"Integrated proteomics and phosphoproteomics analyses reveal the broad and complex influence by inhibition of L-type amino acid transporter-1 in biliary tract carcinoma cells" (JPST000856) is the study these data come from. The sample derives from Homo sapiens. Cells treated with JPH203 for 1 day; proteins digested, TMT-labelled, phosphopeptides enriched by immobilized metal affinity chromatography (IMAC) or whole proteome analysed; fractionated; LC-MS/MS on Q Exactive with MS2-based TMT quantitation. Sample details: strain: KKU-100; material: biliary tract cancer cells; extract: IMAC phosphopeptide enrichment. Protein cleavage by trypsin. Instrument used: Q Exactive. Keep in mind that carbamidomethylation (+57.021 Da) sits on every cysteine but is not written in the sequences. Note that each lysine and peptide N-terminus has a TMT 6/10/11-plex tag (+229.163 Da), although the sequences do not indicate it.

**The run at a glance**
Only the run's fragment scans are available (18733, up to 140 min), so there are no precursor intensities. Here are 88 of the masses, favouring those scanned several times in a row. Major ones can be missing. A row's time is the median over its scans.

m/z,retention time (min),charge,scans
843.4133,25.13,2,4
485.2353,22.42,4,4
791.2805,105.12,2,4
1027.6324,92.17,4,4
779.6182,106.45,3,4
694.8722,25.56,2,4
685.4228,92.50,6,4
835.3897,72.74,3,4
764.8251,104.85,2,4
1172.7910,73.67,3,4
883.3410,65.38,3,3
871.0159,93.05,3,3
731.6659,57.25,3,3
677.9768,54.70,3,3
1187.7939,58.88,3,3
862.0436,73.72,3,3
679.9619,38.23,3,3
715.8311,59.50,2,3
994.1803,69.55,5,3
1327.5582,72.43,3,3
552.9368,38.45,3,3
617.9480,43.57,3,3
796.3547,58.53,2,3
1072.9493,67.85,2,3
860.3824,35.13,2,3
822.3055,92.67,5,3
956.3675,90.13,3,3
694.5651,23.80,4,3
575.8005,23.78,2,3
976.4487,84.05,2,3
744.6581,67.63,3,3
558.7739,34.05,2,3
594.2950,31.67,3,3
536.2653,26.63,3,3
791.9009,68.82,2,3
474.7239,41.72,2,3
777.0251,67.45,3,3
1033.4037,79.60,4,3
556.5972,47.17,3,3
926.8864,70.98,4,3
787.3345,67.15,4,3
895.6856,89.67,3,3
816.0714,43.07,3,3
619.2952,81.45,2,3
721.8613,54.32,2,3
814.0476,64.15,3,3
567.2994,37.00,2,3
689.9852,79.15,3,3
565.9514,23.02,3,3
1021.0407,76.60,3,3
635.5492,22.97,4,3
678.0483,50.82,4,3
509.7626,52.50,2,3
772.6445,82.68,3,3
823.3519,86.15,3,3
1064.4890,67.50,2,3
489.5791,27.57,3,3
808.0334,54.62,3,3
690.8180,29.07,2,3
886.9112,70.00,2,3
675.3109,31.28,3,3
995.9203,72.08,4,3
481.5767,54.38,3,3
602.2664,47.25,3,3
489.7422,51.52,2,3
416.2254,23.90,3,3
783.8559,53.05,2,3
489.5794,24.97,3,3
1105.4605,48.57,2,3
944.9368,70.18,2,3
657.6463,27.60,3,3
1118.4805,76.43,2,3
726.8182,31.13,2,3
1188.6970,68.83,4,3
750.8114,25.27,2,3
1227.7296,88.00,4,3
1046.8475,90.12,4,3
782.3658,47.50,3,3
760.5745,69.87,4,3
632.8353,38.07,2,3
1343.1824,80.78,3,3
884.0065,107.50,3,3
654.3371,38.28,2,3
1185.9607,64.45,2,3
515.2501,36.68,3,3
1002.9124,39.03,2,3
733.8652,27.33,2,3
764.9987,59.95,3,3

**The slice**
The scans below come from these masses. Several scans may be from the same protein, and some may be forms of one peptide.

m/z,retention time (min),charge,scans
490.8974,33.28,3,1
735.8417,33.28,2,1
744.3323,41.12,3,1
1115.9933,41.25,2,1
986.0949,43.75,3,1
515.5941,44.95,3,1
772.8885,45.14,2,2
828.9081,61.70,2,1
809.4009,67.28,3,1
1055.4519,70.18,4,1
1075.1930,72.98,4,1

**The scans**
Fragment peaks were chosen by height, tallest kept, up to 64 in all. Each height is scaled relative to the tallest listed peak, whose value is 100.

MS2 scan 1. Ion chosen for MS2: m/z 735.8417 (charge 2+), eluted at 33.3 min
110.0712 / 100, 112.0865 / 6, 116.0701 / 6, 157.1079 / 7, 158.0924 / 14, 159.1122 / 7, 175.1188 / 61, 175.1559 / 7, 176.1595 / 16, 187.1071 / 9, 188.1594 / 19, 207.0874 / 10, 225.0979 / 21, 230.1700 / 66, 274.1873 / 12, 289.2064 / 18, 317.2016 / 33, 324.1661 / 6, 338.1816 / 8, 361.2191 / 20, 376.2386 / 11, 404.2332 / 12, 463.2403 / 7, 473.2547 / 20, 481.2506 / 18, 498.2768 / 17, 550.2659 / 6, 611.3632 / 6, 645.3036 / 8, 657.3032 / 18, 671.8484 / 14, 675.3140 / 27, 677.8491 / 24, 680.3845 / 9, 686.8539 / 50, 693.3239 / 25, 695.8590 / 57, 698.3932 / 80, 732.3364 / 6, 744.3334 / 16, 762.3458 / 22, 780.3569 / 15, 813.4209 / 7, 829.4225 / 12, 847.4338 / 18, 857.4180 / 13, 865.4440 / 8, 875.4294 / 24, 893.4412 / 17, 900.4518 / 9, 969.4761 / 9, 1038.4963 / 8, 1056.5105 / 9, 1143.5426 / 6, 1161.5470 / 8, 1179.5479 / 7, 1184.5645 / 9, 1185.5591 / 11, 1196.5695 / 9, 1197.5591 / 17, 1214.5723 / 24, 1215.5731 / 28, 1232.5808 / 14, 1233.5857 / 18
Fragment matches: 175.1188 (y1) | 274.1873 (y2) | 361.2191 (y3) | 498.2768 (y4) | 611.3632 (y5) | 698.3932 (y6) | 813.4209 (y7) | 900.4518 (y8) | 317.2016 (b1) | 404.2332 (b2) | 157.1079 (y1-H2O) | 158.0924 (y1-NH3) | 481.2506 (y4-NH3) | 680.3845 (y6-H2O) | 969.4761 (y9-H3PO4) | 1056.5105 (y10-H3PO4) | 473.2547 (b3-H3PO4) | 675.3140 (b5-H3PO4) | 762.3458 (b6-H3PO4) | 875.4294 (b7-H3PO4) | 550.2659 (b9-H3PO4^2) | 289.2064 (a1) | 376.2386 (a2) | 686.8539 (precursor-H3PO4^2) | 159.1122 (internal SV-CO) | 187.1071 (internal SV) | 207.0874 (internal HS-H2O) | 225.0979 (internal HS) | 324.1661 (internal HSV) | 338.1816 (internal SIH) | 110.0712 (immonium H) | 112.0865 (immonium R-NH3) | 230.1700 (intact tag)
Proposed peptide: SSS(ph)SDSIHSVR
Assignment confidence: 0.95

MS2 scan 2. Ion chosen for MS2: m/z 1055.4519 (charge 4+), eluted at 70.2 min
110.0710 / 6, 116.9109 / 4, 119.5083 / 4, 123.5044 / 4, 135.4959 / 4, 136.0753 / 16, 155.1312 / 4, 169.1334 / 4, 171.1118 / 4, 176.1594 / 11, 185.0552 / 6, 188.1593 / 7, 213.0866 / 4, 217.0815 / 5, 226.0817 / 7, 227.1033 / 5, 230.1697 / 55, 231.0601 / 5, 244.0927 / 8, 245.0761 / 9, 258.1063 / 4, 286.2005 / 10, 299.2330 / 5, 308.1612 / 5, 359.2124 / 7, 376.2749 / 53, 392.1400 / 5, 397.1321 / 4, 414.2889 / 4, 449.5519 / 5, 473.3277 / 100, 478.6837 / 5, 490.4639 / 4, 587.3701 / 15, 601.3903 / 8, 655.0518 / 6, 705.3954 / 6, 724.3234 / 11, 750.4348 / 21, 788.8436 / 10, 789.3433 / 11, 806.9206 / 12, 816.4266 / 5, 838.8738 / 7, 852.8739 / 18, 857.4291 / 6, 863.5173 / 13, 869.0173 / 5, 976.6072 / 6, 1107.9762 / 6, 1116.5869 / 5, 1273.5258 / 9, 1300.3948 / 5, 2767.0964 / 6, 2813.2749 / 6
Fragment matches: 376.2749 (y1) | 473.3277 (y2) | 587.3701 (y3) | 750.4348 (y4) | 863.5173 (y5) | 976.6072 (y6) | 724.3234 (b10^2) | 788.8436 (b11^2) | 852.8739 (b12^2) | 217.0815 (internal SE) | 226.0817 (internal EN-H2O) | 244.0927 (internal EN) | 245.0761 (internal ED) | 258.1063 (internal EQ) | 136.0753 (immonium Y) | 230.1697 (intact tag) | 789.3433 (b11^2 13C)
Proposed peptide: TGEEREEEEEEQISES(ph)ES(ph)EDEENEIIYNPK isolated at M+1
Assignment confidence: 0.35
Not ruled out: TGEEREEEEEEQIS(ph)ES(ph)ESEDEENEIIYNPK isolated at M+1, 0.25; TGEEREEEEEEQIS(ph)ESES(ph)EDEENEIIYNPK isolated at M+1, 0.25; something else, 0.15
Same sequence; the site is what is uncertain.

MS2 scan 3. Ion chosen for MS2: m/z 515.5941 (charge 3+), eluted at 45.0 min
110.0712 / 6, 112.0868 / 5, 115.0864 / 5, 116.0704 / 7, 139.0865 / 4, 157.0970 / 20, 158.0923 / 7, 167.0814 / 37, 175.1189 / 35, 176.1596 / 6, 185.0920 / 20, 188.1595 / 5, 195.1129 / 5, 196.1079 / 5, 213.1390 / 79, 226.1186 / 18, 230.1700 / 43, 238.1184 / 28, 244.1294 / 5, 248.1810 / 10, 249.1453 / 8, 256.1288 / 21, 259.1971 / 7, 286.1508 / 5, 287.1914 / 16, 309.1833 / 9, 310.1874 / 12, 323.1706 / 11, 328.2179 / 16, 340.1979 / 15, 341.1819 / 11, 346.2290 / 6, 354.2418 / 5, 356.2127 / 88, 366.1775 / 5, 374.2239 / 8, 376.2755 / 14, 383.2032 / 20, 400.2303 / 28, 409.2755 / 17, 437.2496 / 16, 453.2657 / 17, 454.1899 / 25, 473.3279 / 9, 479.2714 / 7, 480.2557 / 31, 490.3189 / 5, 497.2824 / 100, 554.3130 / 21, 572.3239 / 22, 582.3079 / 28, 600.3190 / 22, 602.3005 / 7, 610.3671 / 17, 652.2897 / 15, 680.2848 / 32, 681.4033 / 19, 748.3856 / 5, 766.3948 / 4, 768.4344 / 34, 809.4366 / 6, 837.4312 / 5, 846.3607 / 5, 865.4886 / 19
Fragment matches: 175.1189 (y1) | 400.2303 (y3) | 497.2824 (y4) | 249.1453 (y4^2) | 610.3671 (y5) | 681.4033 (y6) | 768.4344 (y7) | 865.4886 (y8) | 287.1914 (b1) | 454.1899 (b2) | 680.2848 (b4) | 158.0923 (y1-NH3) | 286.1508 (y2-NH3) | 383.2032 (y3-NH3) | 479.2714 (y4-H2O) | 480.2557 (y4-NH3) | 356.2127 (b2-H3PO4) | 453.2657 (b3-H3PO4) | 582.3079 (b4-H3PO4) | 766.3948 (b6-H3PO4) | 846.3607 (b6-H2O) | 837.4312 (b7-H3PO4) | 259.1971 (a1) | 652.2897 (a4) | 157.0970 (internal PS-CO) | 167.0814 (internal PS-H2O) | 185.0920 (internal PS) | 195.1129 (internal PP) | 226.1186 (internal PQ) | 238.1184 (internal PSA-H2O) | 256.1288 (internal PSA) | 323.1706 (internal PPQ) | 112.0868 (immonium R-NH3) | 230.1700 (intact tag)
Proposed peptide: GS(ph)PEPSALPPQR
Assignment confidence: 0.99

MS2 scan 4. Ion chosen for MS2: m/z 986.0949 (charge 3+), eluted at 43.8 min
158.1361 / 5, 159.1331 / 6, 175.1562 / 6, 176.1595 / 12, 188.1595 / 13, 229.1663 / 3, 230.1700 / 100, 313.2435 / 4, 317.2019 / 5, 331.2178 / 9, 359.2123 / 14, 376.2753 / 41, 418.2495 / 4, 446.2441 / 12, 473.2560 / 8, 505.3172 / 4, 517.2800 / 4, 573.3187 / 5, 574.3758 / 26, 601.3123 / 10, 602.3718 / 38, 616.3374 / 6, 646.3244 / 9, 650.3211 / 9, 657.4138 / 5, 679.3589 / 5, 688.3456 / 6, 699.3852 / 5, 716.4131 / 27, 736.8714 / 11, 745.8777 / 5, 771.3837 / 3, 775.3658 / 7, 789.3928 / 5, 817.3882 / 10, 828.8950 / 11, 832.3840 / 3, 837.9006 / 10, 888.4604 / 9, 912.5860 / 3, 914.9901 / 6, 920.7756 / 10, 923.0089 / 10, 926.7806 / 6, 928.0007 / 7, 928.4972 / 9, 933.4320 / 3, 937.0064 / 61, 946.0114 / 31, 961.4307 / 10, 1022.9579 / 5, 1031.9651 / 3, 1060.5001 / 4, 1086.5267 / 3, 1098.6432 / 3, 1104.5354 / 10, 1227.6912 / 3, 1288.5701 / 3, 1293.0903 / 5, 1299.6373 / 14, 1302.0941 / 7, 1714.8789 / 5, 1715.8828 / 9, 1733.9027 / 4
Fragment matches: 376.2753 (y1) | 505.3172 (y2) | 602.3718 (y3) | 716.4131 (y4) | 888.4604 (y6) | 359.2123 (b1) | 473.2560 (b2) | 601.3123 (b3) | 688.3456 (b4) | 817.3882 (b5) | 616.3374 (b7^2) | 699.3852 (y4-NH3) | 1086.5267 (y8-H3PO4) | 679.3589 (b9-H3PO4^2) | 736.8714 (b10-H3PO4^2) | 837.9006 (b12-H3PO4^2) | 331.2178 (a1) | 573.3187 (a3) | 789.3928 (a5) | 230.1700 (intact tag)
Proposed peptide: ENQSEGKGS(ph)DSDS(ph)EGDNPEK
Assignment confidence: 0.60
Not ruled out: ENQSEGKGS(ph)DS(ph)DSEGDNPEK, 0.35
Same sequence; the site is what is uncertain.

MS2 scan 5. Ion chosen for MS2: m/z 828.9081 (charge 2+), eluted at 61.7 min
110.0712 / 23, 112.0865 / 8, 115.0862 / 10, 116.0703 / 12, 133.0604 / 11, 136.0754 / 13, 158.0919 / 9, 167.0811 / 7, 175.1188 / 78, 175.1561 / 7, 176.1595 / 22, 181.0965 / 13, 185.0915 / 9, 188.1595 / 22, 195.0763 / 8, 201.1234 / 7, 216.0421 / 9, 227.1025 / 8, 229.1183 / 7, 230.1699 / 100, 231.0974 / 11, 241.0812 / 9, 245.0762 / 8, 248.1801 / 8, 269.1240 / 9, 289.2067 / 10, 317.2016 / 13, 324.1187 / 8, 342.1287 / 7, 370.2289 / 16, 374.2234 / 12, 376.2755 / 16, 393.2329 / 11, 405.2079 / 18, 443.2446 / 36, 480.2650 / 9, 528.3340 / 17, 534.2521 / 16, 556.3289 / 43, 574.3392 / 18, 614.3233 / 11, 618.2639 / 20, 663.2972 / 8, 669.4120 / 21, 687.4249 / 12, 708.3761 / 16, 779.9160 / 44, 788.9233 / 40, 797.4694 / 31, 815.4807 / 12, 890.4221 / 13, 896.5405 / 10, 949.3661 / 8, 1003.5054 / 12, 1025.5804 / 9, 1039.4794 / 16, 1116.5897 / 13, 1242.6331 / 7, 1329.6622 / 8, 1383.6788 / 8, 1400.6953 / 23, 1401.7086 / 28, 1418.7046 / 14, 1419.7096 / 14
Fragment matches: 175.1188 (y1) | 405.2079 (y3) | 534.2521 (y4) | 663.2972 (y5) | 890.4221 (y7) | 1003.5054 (y8) | 1116.5897 (y9) | 317.2016 (b1) | 374.2234 (b2) | 158.0919 (y1-NH3) | 1242.6331 (y11-H3PO4) | 443.2446 (b3-H3PO4) | 556.3289 (b4-H3PO4) | 669.4120 (b5-H3PO4) | 797.4694 (b6-H3PO4) | 896.5405 (b7-H3PO4) | 1025.5804 (b8-H3PO4) | 289.2067 (a1) | 779.9160 (precursor-H3PO4^2) | 112.0865 (immonium R-NH3) | 230.1699 (intact tag)
Proposed peptide: SGS(ph)LLQVEETER
Assignment confidence: 0.99

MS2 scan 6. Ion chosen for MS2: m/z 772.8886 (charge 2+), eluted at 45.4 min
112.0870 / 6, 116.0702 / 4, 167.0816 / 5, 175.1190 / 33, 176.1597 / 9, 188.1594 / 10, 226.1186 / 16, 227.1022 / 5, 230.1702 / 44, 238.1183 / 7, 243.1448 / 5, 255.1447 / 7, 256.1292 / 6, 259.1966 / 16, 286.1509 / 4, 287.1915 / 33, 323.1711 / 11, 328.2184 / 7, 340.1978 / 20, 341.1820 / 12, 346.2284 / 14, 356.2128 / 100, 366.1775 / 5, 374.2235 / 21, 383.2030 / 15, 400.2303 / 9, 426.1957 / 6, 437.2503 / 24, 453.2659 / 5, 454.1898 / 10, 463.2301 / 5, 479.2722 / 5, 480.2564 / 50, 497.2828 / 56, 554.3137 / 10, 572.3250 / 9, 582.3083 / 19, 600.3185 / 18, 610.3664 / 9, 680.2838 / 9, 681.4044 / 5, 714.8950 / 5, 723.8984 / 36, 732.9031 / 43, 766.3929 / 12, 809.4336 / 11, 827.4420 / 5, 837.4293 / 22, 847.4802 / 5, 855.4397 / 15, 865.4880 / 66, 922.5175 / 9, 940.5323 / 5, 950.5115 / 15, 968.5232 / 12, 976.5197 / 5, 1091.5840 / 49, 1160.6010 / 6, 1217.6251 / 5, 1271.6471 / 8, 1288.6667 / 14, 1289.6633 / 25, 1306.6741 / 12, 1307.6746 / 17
Same neutral mass as scan 3, in a different charge state and at about the same time. The peaks in common include scan 3's b2, b4, y1, y3, y4, y5, y6 and y8.
Fragment matches: 175.1190 (y1) | 400.2303 (y3) | 497.2828 (y4) | 610.3664 (y5) | 681.4044 (y6) | 865.4880 (y8) | 1091.5840 (y10) | 287.1915 (b1) | 454.1898 (b2) | 680.2838 (b4) | 286.1509 (y2-NH3) | 383.2030 (y3-NH3) | 479.2722 (y4-H2O) | 480.2564 (y4-NH3) | 847.4802 (y8-H2O) | 976.5197 (y9-H2O) | 1160.6010 (y11-H3PO4) | 356.2128 (b2-H3PO4) | 453.2659 (b3-H3PO4) | 582.3083 (b4-H3PO4) | 766.3929 (b6-H3PO4) | 837.4293 (b7-H3PO4) | 950.5115 (b8-H3PO4) | 259.1966 (a1) | 426.1957 (a2) | 723.8984 (precursor-H3PO4^2) | 226.1186 (internal PQ) | 227.1022 (internal PE) | 238.1183 (internal PSA-H2O) | 256.1292 (internal PSA) | 323.1711 (internal PPQ) | 112.0870 (immonium R-NH3) | 230.1702 (intact tag)
Proposed peptide: GS(ph)PEPSALPPQR
Assignment confidence: 0.99

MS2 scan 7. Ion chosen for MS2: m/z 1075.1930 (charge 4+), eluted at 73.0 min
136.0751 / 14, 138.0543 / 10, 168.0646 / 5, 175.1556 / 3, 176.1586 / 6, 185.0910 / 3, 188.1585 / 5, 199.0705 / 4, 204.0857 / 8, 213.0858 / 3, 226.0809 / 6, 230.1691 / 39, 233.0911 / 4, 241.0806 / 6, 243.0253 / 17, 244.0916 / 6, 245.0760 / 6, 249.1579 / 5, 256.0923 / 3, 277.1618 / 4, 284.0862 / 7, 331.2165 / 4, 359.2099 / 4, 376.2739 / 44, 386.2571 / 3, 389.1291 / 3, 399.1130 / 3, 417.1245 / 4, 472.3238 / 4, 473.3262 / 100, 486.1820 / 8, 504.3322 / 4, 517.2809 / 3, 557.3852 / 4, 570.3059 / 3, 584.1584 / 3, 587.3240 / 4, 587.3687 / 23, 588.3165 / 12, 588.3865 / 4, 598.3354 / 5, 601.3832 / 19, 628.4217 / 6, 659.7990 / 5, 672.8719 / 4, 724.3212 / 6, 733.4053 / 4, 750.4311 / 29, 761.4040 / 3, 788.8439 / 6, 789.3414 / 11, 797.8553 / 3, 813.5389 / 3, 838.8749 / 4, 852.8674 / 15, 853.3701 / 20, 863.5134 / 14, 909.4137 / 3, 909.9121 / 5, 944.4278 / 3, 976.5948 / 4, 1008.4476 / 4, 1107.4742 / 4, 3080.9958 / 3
Fragment matches: 376.2739 (y1) | 473.3262 (y2) | 587.3687 (y3) | 750.4311 (y4) | 863.5134 (y5) | 976.5948 (y6) | 331.2165 (b1) | 517.2809 (b3) | 659.7990 (b9^2) | 724.3212 (b10^2) | 788.8439 (b11^2) | 852.8674 (b12^2) | 909.4137 (b13^2) | 733.4053 (y4-NH3) | 1008.4476 (b15-H3PO4^2) | 226.0809 (internal EN-H2O) | 244.0916 (internal EN) | 245.0760 (internal ED) | 136.0751 (immonium Y) | 230.1691 (intact tag) | 853.3701 (b12^2 13C) | 909.9121 (b13^2 13C)
Proposed peptide: TGEEREEEEEEQIS(ph)ES(ph)ES(ph)EDEENEIIYNPK
Assignment confidence: 0.80
Not ruled out: something else, 0.20

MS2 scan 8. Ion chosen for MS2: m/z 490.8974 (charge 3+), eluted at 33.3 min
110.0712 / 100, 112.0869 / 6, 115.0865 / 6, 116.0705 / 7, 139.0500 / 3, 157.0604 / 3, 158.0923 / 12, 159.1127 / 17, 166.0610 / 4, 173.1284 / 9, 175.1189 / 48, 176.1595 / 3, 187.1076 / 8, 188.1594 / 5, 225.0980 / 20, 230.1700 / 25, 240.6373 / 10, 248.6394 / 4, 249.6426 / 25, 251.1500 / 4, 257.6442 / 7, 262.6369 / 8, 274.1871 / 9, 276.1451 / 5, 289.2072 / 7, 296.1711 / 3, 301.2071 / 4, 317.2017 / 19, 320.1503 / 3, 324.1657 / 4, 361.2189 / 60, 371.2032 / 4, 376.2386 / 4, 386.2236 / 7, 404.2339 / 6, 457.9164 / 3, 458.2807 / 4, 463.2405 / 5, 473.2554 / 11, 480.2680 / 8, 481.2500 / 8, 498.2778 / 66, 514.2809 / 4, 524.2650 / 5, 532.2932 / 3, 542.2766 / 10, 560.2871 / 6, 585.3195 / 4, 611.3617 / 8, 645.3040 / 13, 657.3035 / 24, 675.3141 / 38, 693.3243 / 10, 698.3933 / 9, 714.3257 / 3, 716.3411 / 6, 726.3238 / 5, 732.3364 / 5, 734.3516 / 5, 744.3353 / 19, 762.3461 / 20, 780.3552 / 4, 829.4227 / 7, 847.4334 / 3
The same neutral mass as scan 1, at another charge and at about the same time. A modification may sit on another residue here, which would move the fragments between the two sites. Recurring here: that scan's b1, b2, y1, y2, y3, y4, y5 and y6.
Fragment matches: 175.1189 (y1) | 274.1871 (y2) | 361.2189 (y3) | 498.2778 (y4) | 249.6426 (y4^2) | 611.3617 (y5) | 698.3933 (y6) | 317.2017 (b1) | 404.2339 (b2) | 158.0923 (y1-NH3) | 480.2680 (y4-H2O) | 481.2500 (y4-NH3) | 240.6373 (y4-H2O^2) | 386.2236 (b2-H2O) | 473.2554 (b3-H2O) | 560.2871 (b4-H3PO4) | 675.3141 (b5-H3PO4) | 762.3461 (b6-H3PO4) | 289.2072 (a1) | 376.2386 (a2) | 159.1127 (internal SV-CO) | 187.1076 (internal SV) | 225.0980 (internal HS) | 251.1500 (internal IH) | 324.1657 (internal HSV) | 110.0712 (immonium H) | 112.0869 (immonium R-NH3) | 230.1700 (intact tag)
Proposed peptide: SSSS(ph)DSIHSVR
Assignment confidence: 0.55
Not ruled out: SSS(ph)SDSIHSVR, 0.35; SSSSDS(ph)IHSVR, 0.05
Same sequence; the site is what is uncertain.

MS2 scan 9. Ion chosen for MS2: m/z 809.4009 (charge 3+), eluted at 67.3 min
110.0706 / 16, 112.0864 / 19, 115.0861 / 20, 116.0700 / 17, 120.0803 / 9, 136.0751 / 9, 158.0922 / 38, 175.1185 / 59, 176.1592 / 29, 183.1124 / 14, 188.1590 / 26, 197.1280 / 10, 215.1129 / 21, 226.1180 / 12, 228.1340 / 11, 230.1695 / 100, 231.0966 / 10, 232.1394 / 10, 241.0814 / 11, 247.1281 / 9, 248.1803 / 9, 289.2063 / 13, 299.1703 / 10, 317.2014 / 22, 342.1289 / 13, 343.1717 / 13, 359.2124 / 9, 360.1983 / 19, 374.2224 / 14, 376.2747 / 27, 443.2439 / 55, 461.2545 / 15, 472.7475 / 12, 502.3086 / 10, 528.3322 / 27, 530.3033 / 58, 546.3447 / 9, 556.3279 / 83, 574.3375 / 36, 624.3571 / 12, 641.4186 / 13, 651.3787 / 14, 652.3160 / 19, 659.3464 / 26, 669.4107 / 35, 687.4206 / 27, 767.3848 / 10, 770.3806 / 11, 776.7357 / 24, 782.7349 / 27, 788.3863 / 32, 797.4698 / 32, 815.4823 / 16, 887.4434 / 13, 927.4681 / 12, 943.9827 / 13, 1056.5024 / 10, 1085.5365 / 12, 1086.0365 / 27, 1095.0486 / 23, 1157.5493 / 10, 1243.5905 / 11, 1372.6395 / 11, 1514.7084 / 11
Relative to scan 5, the neutral mass is about 769.38 Da heavier. Recurring here: that scan's b1, b2 and y1.
Fragment matches: 175.1185 (y1) | 232.1394 (y2) | 360.1983 (y4) | 530.3033 (y6) | 659.3464 (y7) | 788.3863 (y8) | 472.7475 (y9^2) | 652.3160 (y12^2) | 317.2014 (b1) | 374.2224 (b2) | 767.3848 (b5) | 158.0922 (y1-NH3) | 215.1129 (y2-NH3) | 343.1717 (y4-NH3) | 770.3806 (y8-H2O) | 927.4681 (y9-NH3) | 1056.5024 (y10-NH3) | 1157.5493 (y11-NH3) | 1514.7084 (y14-NH3) | 443.2439 (b3-H3PO4) | 556.3279 (b4-H3PO4) | 669.4107 (b5-H3PO4) | 797.4698 (b6-H3PO4) | 289.2063 (a1) | 776.7357 (precursor-H3PO4^3) | 228.1340 (internal QV) | 231.0966 (internal ET) | 299.1703 (internal GLGA) | 112.0864 (immonium R-NH3) | 230.1695 (intact tag)
Proposed peptide: SGS(ph)LLQVEETEREEGLGAGR
Assignment confidence: 0.80
Not ruled out: SGSLLQVEET(ph)EREEGLGAGR, 0.20
Same sequence; the site is what is uncertain.

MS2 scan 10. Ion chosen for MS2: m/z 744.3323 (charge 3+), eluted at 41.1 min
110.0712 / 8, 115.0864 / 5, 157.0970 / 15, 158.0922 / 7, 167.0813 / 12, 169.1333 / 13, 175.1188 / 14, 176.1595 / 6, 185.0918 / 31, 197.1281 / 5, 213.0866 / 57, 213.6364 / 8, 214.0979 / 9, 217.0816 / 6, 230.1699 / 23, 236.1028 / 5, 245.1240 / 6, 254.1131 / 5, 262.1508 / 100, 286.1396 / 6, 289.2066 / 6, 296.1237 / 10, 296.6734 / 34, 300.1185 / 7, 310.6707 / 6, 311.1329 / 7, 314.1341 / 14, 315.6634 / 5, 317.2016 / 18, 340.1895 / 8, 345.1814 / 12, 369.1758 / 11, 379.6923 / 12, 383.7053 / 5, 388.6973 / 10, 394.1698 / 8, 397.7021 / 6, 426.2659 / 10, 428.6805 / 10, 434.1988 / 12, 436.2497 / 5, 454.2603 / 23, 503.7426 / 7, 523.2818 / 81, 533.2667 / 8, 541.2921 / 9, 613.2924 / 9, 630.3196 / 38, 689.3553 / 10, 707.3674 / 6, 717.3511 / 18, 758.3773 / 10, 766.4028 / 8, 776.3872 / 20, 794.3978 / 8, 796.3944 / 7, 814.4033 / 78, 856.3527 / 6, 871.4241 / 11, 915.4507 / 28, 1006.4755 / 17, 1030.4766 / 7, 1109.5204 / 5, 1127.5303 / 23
Fragment matches: 175.1188 (y1) | 262.1508 (y2) | 434.1988 (y4) | 533.2667 (y5) | 630.3196 (y6) | 315.6634 (y6^2) | 717.3511 (y7) | 814.4033 (y8) | 915.4507 (y9) | 1030.4766 (y10) | 1127.5303 (y11) | 317.2016 (b1) | 454.2603 (b2) | 311.1329 (b3^2) | 158.0922 (y1-NH3) | 245.1240 (y2-NH3) | 613.2924 (y6-NH3) | 796.3944 (y8-H2O) | 1109.5204 (y11-H2O) | 436.2497 (b2-H2O) | 523.2818 (b3-H3PO4) | 310.6707 (b4-H3PO4^2) | 707.3674 (b5-H3PO4) | 394.1698 (b5-H2O^2) | 794.3978 (b6-H3PO4) | 397.7021 (b6-H3PO4^2) | 1006.4755 (b8-H3PO4) | 503.7426 (b8-H3PO4^2) | 289.2066 (a1) | 426.2659 (a2) | 157.0970 (internal VG) | 167.0813 (internal PS-H2O) | 169.1333 (internal PV-CO) | 185.0918 (internal PS) | 197.1281 (internal PV) | 213.0866 (internal PD) | 217.0816 (internal DT) | 286.1396 (internal TPS) | 296.1237 (internal PDT-H2O) | 300.1185 (internal SPD) | 314.1341 (internal PDT) | 369.1758 (internal PSSP) | 110.0712 (immonium H) | 230.1699 (intact tag)
Proposed peptide: SHS(ph)PSSPDPDTPSPVGDSR
Assignment confidence: 0.70
Not ruled out: SHSPSS(ph)PDPDTPSPVGDSR, 0.20; SHSPS(ph)SPDPDTPSPVGDSR, 0.05
Same sequence; the site is what is uncertain.

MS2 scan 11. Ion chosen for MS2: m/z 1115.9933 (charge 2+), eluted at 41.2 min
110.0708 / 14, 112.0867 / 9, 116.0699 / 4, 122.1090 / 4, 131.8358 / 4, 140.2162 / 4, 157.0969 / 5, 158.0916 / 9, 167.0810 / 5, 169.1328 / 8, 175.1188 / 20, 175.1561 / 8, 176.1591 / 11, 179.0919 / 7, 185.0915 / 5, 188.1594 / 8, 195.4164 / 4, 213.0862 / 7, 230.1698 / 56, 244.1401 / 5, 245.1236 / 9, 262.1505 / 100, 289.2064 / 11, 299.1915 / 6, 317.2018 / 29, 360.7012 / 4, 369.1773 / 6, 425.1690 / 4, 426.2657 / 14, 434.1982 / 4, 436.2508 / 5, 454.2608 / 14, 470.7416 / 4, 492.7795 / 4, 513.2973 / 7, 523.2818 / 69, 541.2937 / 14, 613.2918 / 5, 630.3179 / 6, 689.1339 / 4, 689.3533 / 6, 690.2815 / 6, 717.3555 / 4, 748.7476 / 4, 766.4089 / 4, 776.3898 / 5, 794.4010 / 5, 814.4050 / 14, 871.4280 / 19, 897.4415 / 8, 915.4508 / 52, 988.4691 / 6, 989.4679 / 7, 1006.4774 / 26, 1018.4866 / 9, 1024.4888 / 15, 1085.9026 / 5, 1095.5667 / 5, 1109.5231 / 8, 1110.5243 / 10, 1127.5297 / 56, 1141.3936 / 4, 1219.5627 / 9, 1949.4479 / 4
Fragment matches: 175.1188 (y1) | 262.1505 (y2) | 434.1982 (y4) | 630.3179 (y6) | 717.3555 (y7) | 814.4050 (y8) | 915.4508 (y9) | 1127.5297 (y11) | 317.2018 (b1) | 454.2608 (b2) | 541.2937 (b3) | 158.0916 (y1-NH3) | 244.1401 (y2-H2O) | 245.1236 (y2-NH3) | 613.2918 (y6-NH3) | 897.4415 (y9-H2O) | 1109.5231 (y11-H2O) | 436.2508 (b2-H2O) | 523.2818 (b3-H2O) | 794.4010 (b6-H3PO4) | 1006.4774 (b8-H3PO4) | 289.2064 (a1) | 426.2657 (a2) | 513.2973 (a3) | 157.0969 (internal VG) | 167.0810 (internal SP-H2O) | 185.0915 (internal SP) | 213.0862 (internal PD) | 369.1773 (internal PVGD) | 425.1690 (internal PDPD) | 110.0708 (immonium H) | 112.0867 (immonium R-NH3) | 230.1698 (intact tag) | 1110.5243 (y11-H2O 13C)
Proposed peptide: SHSPSS(ph)PDPDTPSPVGDSR
Assignment confidence: 0.55
Not ruled out: SHSPS(ph)SPDPDTPSPVGDSR, 0.40
Same sequence; the site is what is uncertain.

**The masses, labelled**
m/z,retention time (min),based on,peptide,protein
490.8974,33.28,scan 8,SSSS(ph)DSIHSVR (site uncertain),SSH1
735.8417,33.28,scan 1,SSS(ph)SDSIHSVR,SSH1
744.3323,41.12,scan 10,SHS(ph)PSSPDPDTPSPVGDSR (site uncertain),STIM1
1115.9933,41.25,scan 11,SHSPSS(ph)PDPDTPSPVGDSR (site uncertain),STIM1
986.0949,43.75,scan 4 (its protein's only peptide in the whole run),ENQSEGKGS(ph)DSDS(ph)EGDNPEK (site uncertain),VPS4A (rests on one peptide)
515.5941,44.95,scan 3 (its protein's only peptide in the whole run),GS(ph)PEPSALPPQR,PITPNM1 (rests on one peptide)
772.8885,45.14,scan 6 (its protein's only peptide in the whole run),GS(ph)PEPSALPPQR,PITPNM1 (rests on one peptide)
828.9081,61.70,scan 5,SGS(ph)LLQVEETER,SSH1
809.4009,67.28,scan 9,SGS(ph)LLQVEETEREEGLGAGR (site uncertain),SSH1
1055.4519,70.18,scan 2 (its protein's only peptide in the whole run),TGEEREEEEEEQISES(ph)ES(ph)EDEENEIIYNPK isolated at M+1 (site uncertain),SF3A3 (rests on one peptide)
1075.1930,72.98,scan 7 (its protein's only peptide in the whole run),TGEEREEEEEEQIS(ph)ES(ph)ES(ph)EDEENEIIYNPK (uncertain),"SF3A3, if the peptide is right (rests on one peptide)"

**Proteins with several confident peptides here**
- Scans 1, 5, 8 and 9: 3 peptides of Protein phosphatase Slingshot homolog 1 (SSH1, Q8WYL5). These scans cover residues 581-600 and 935-945 of its 1049 residues.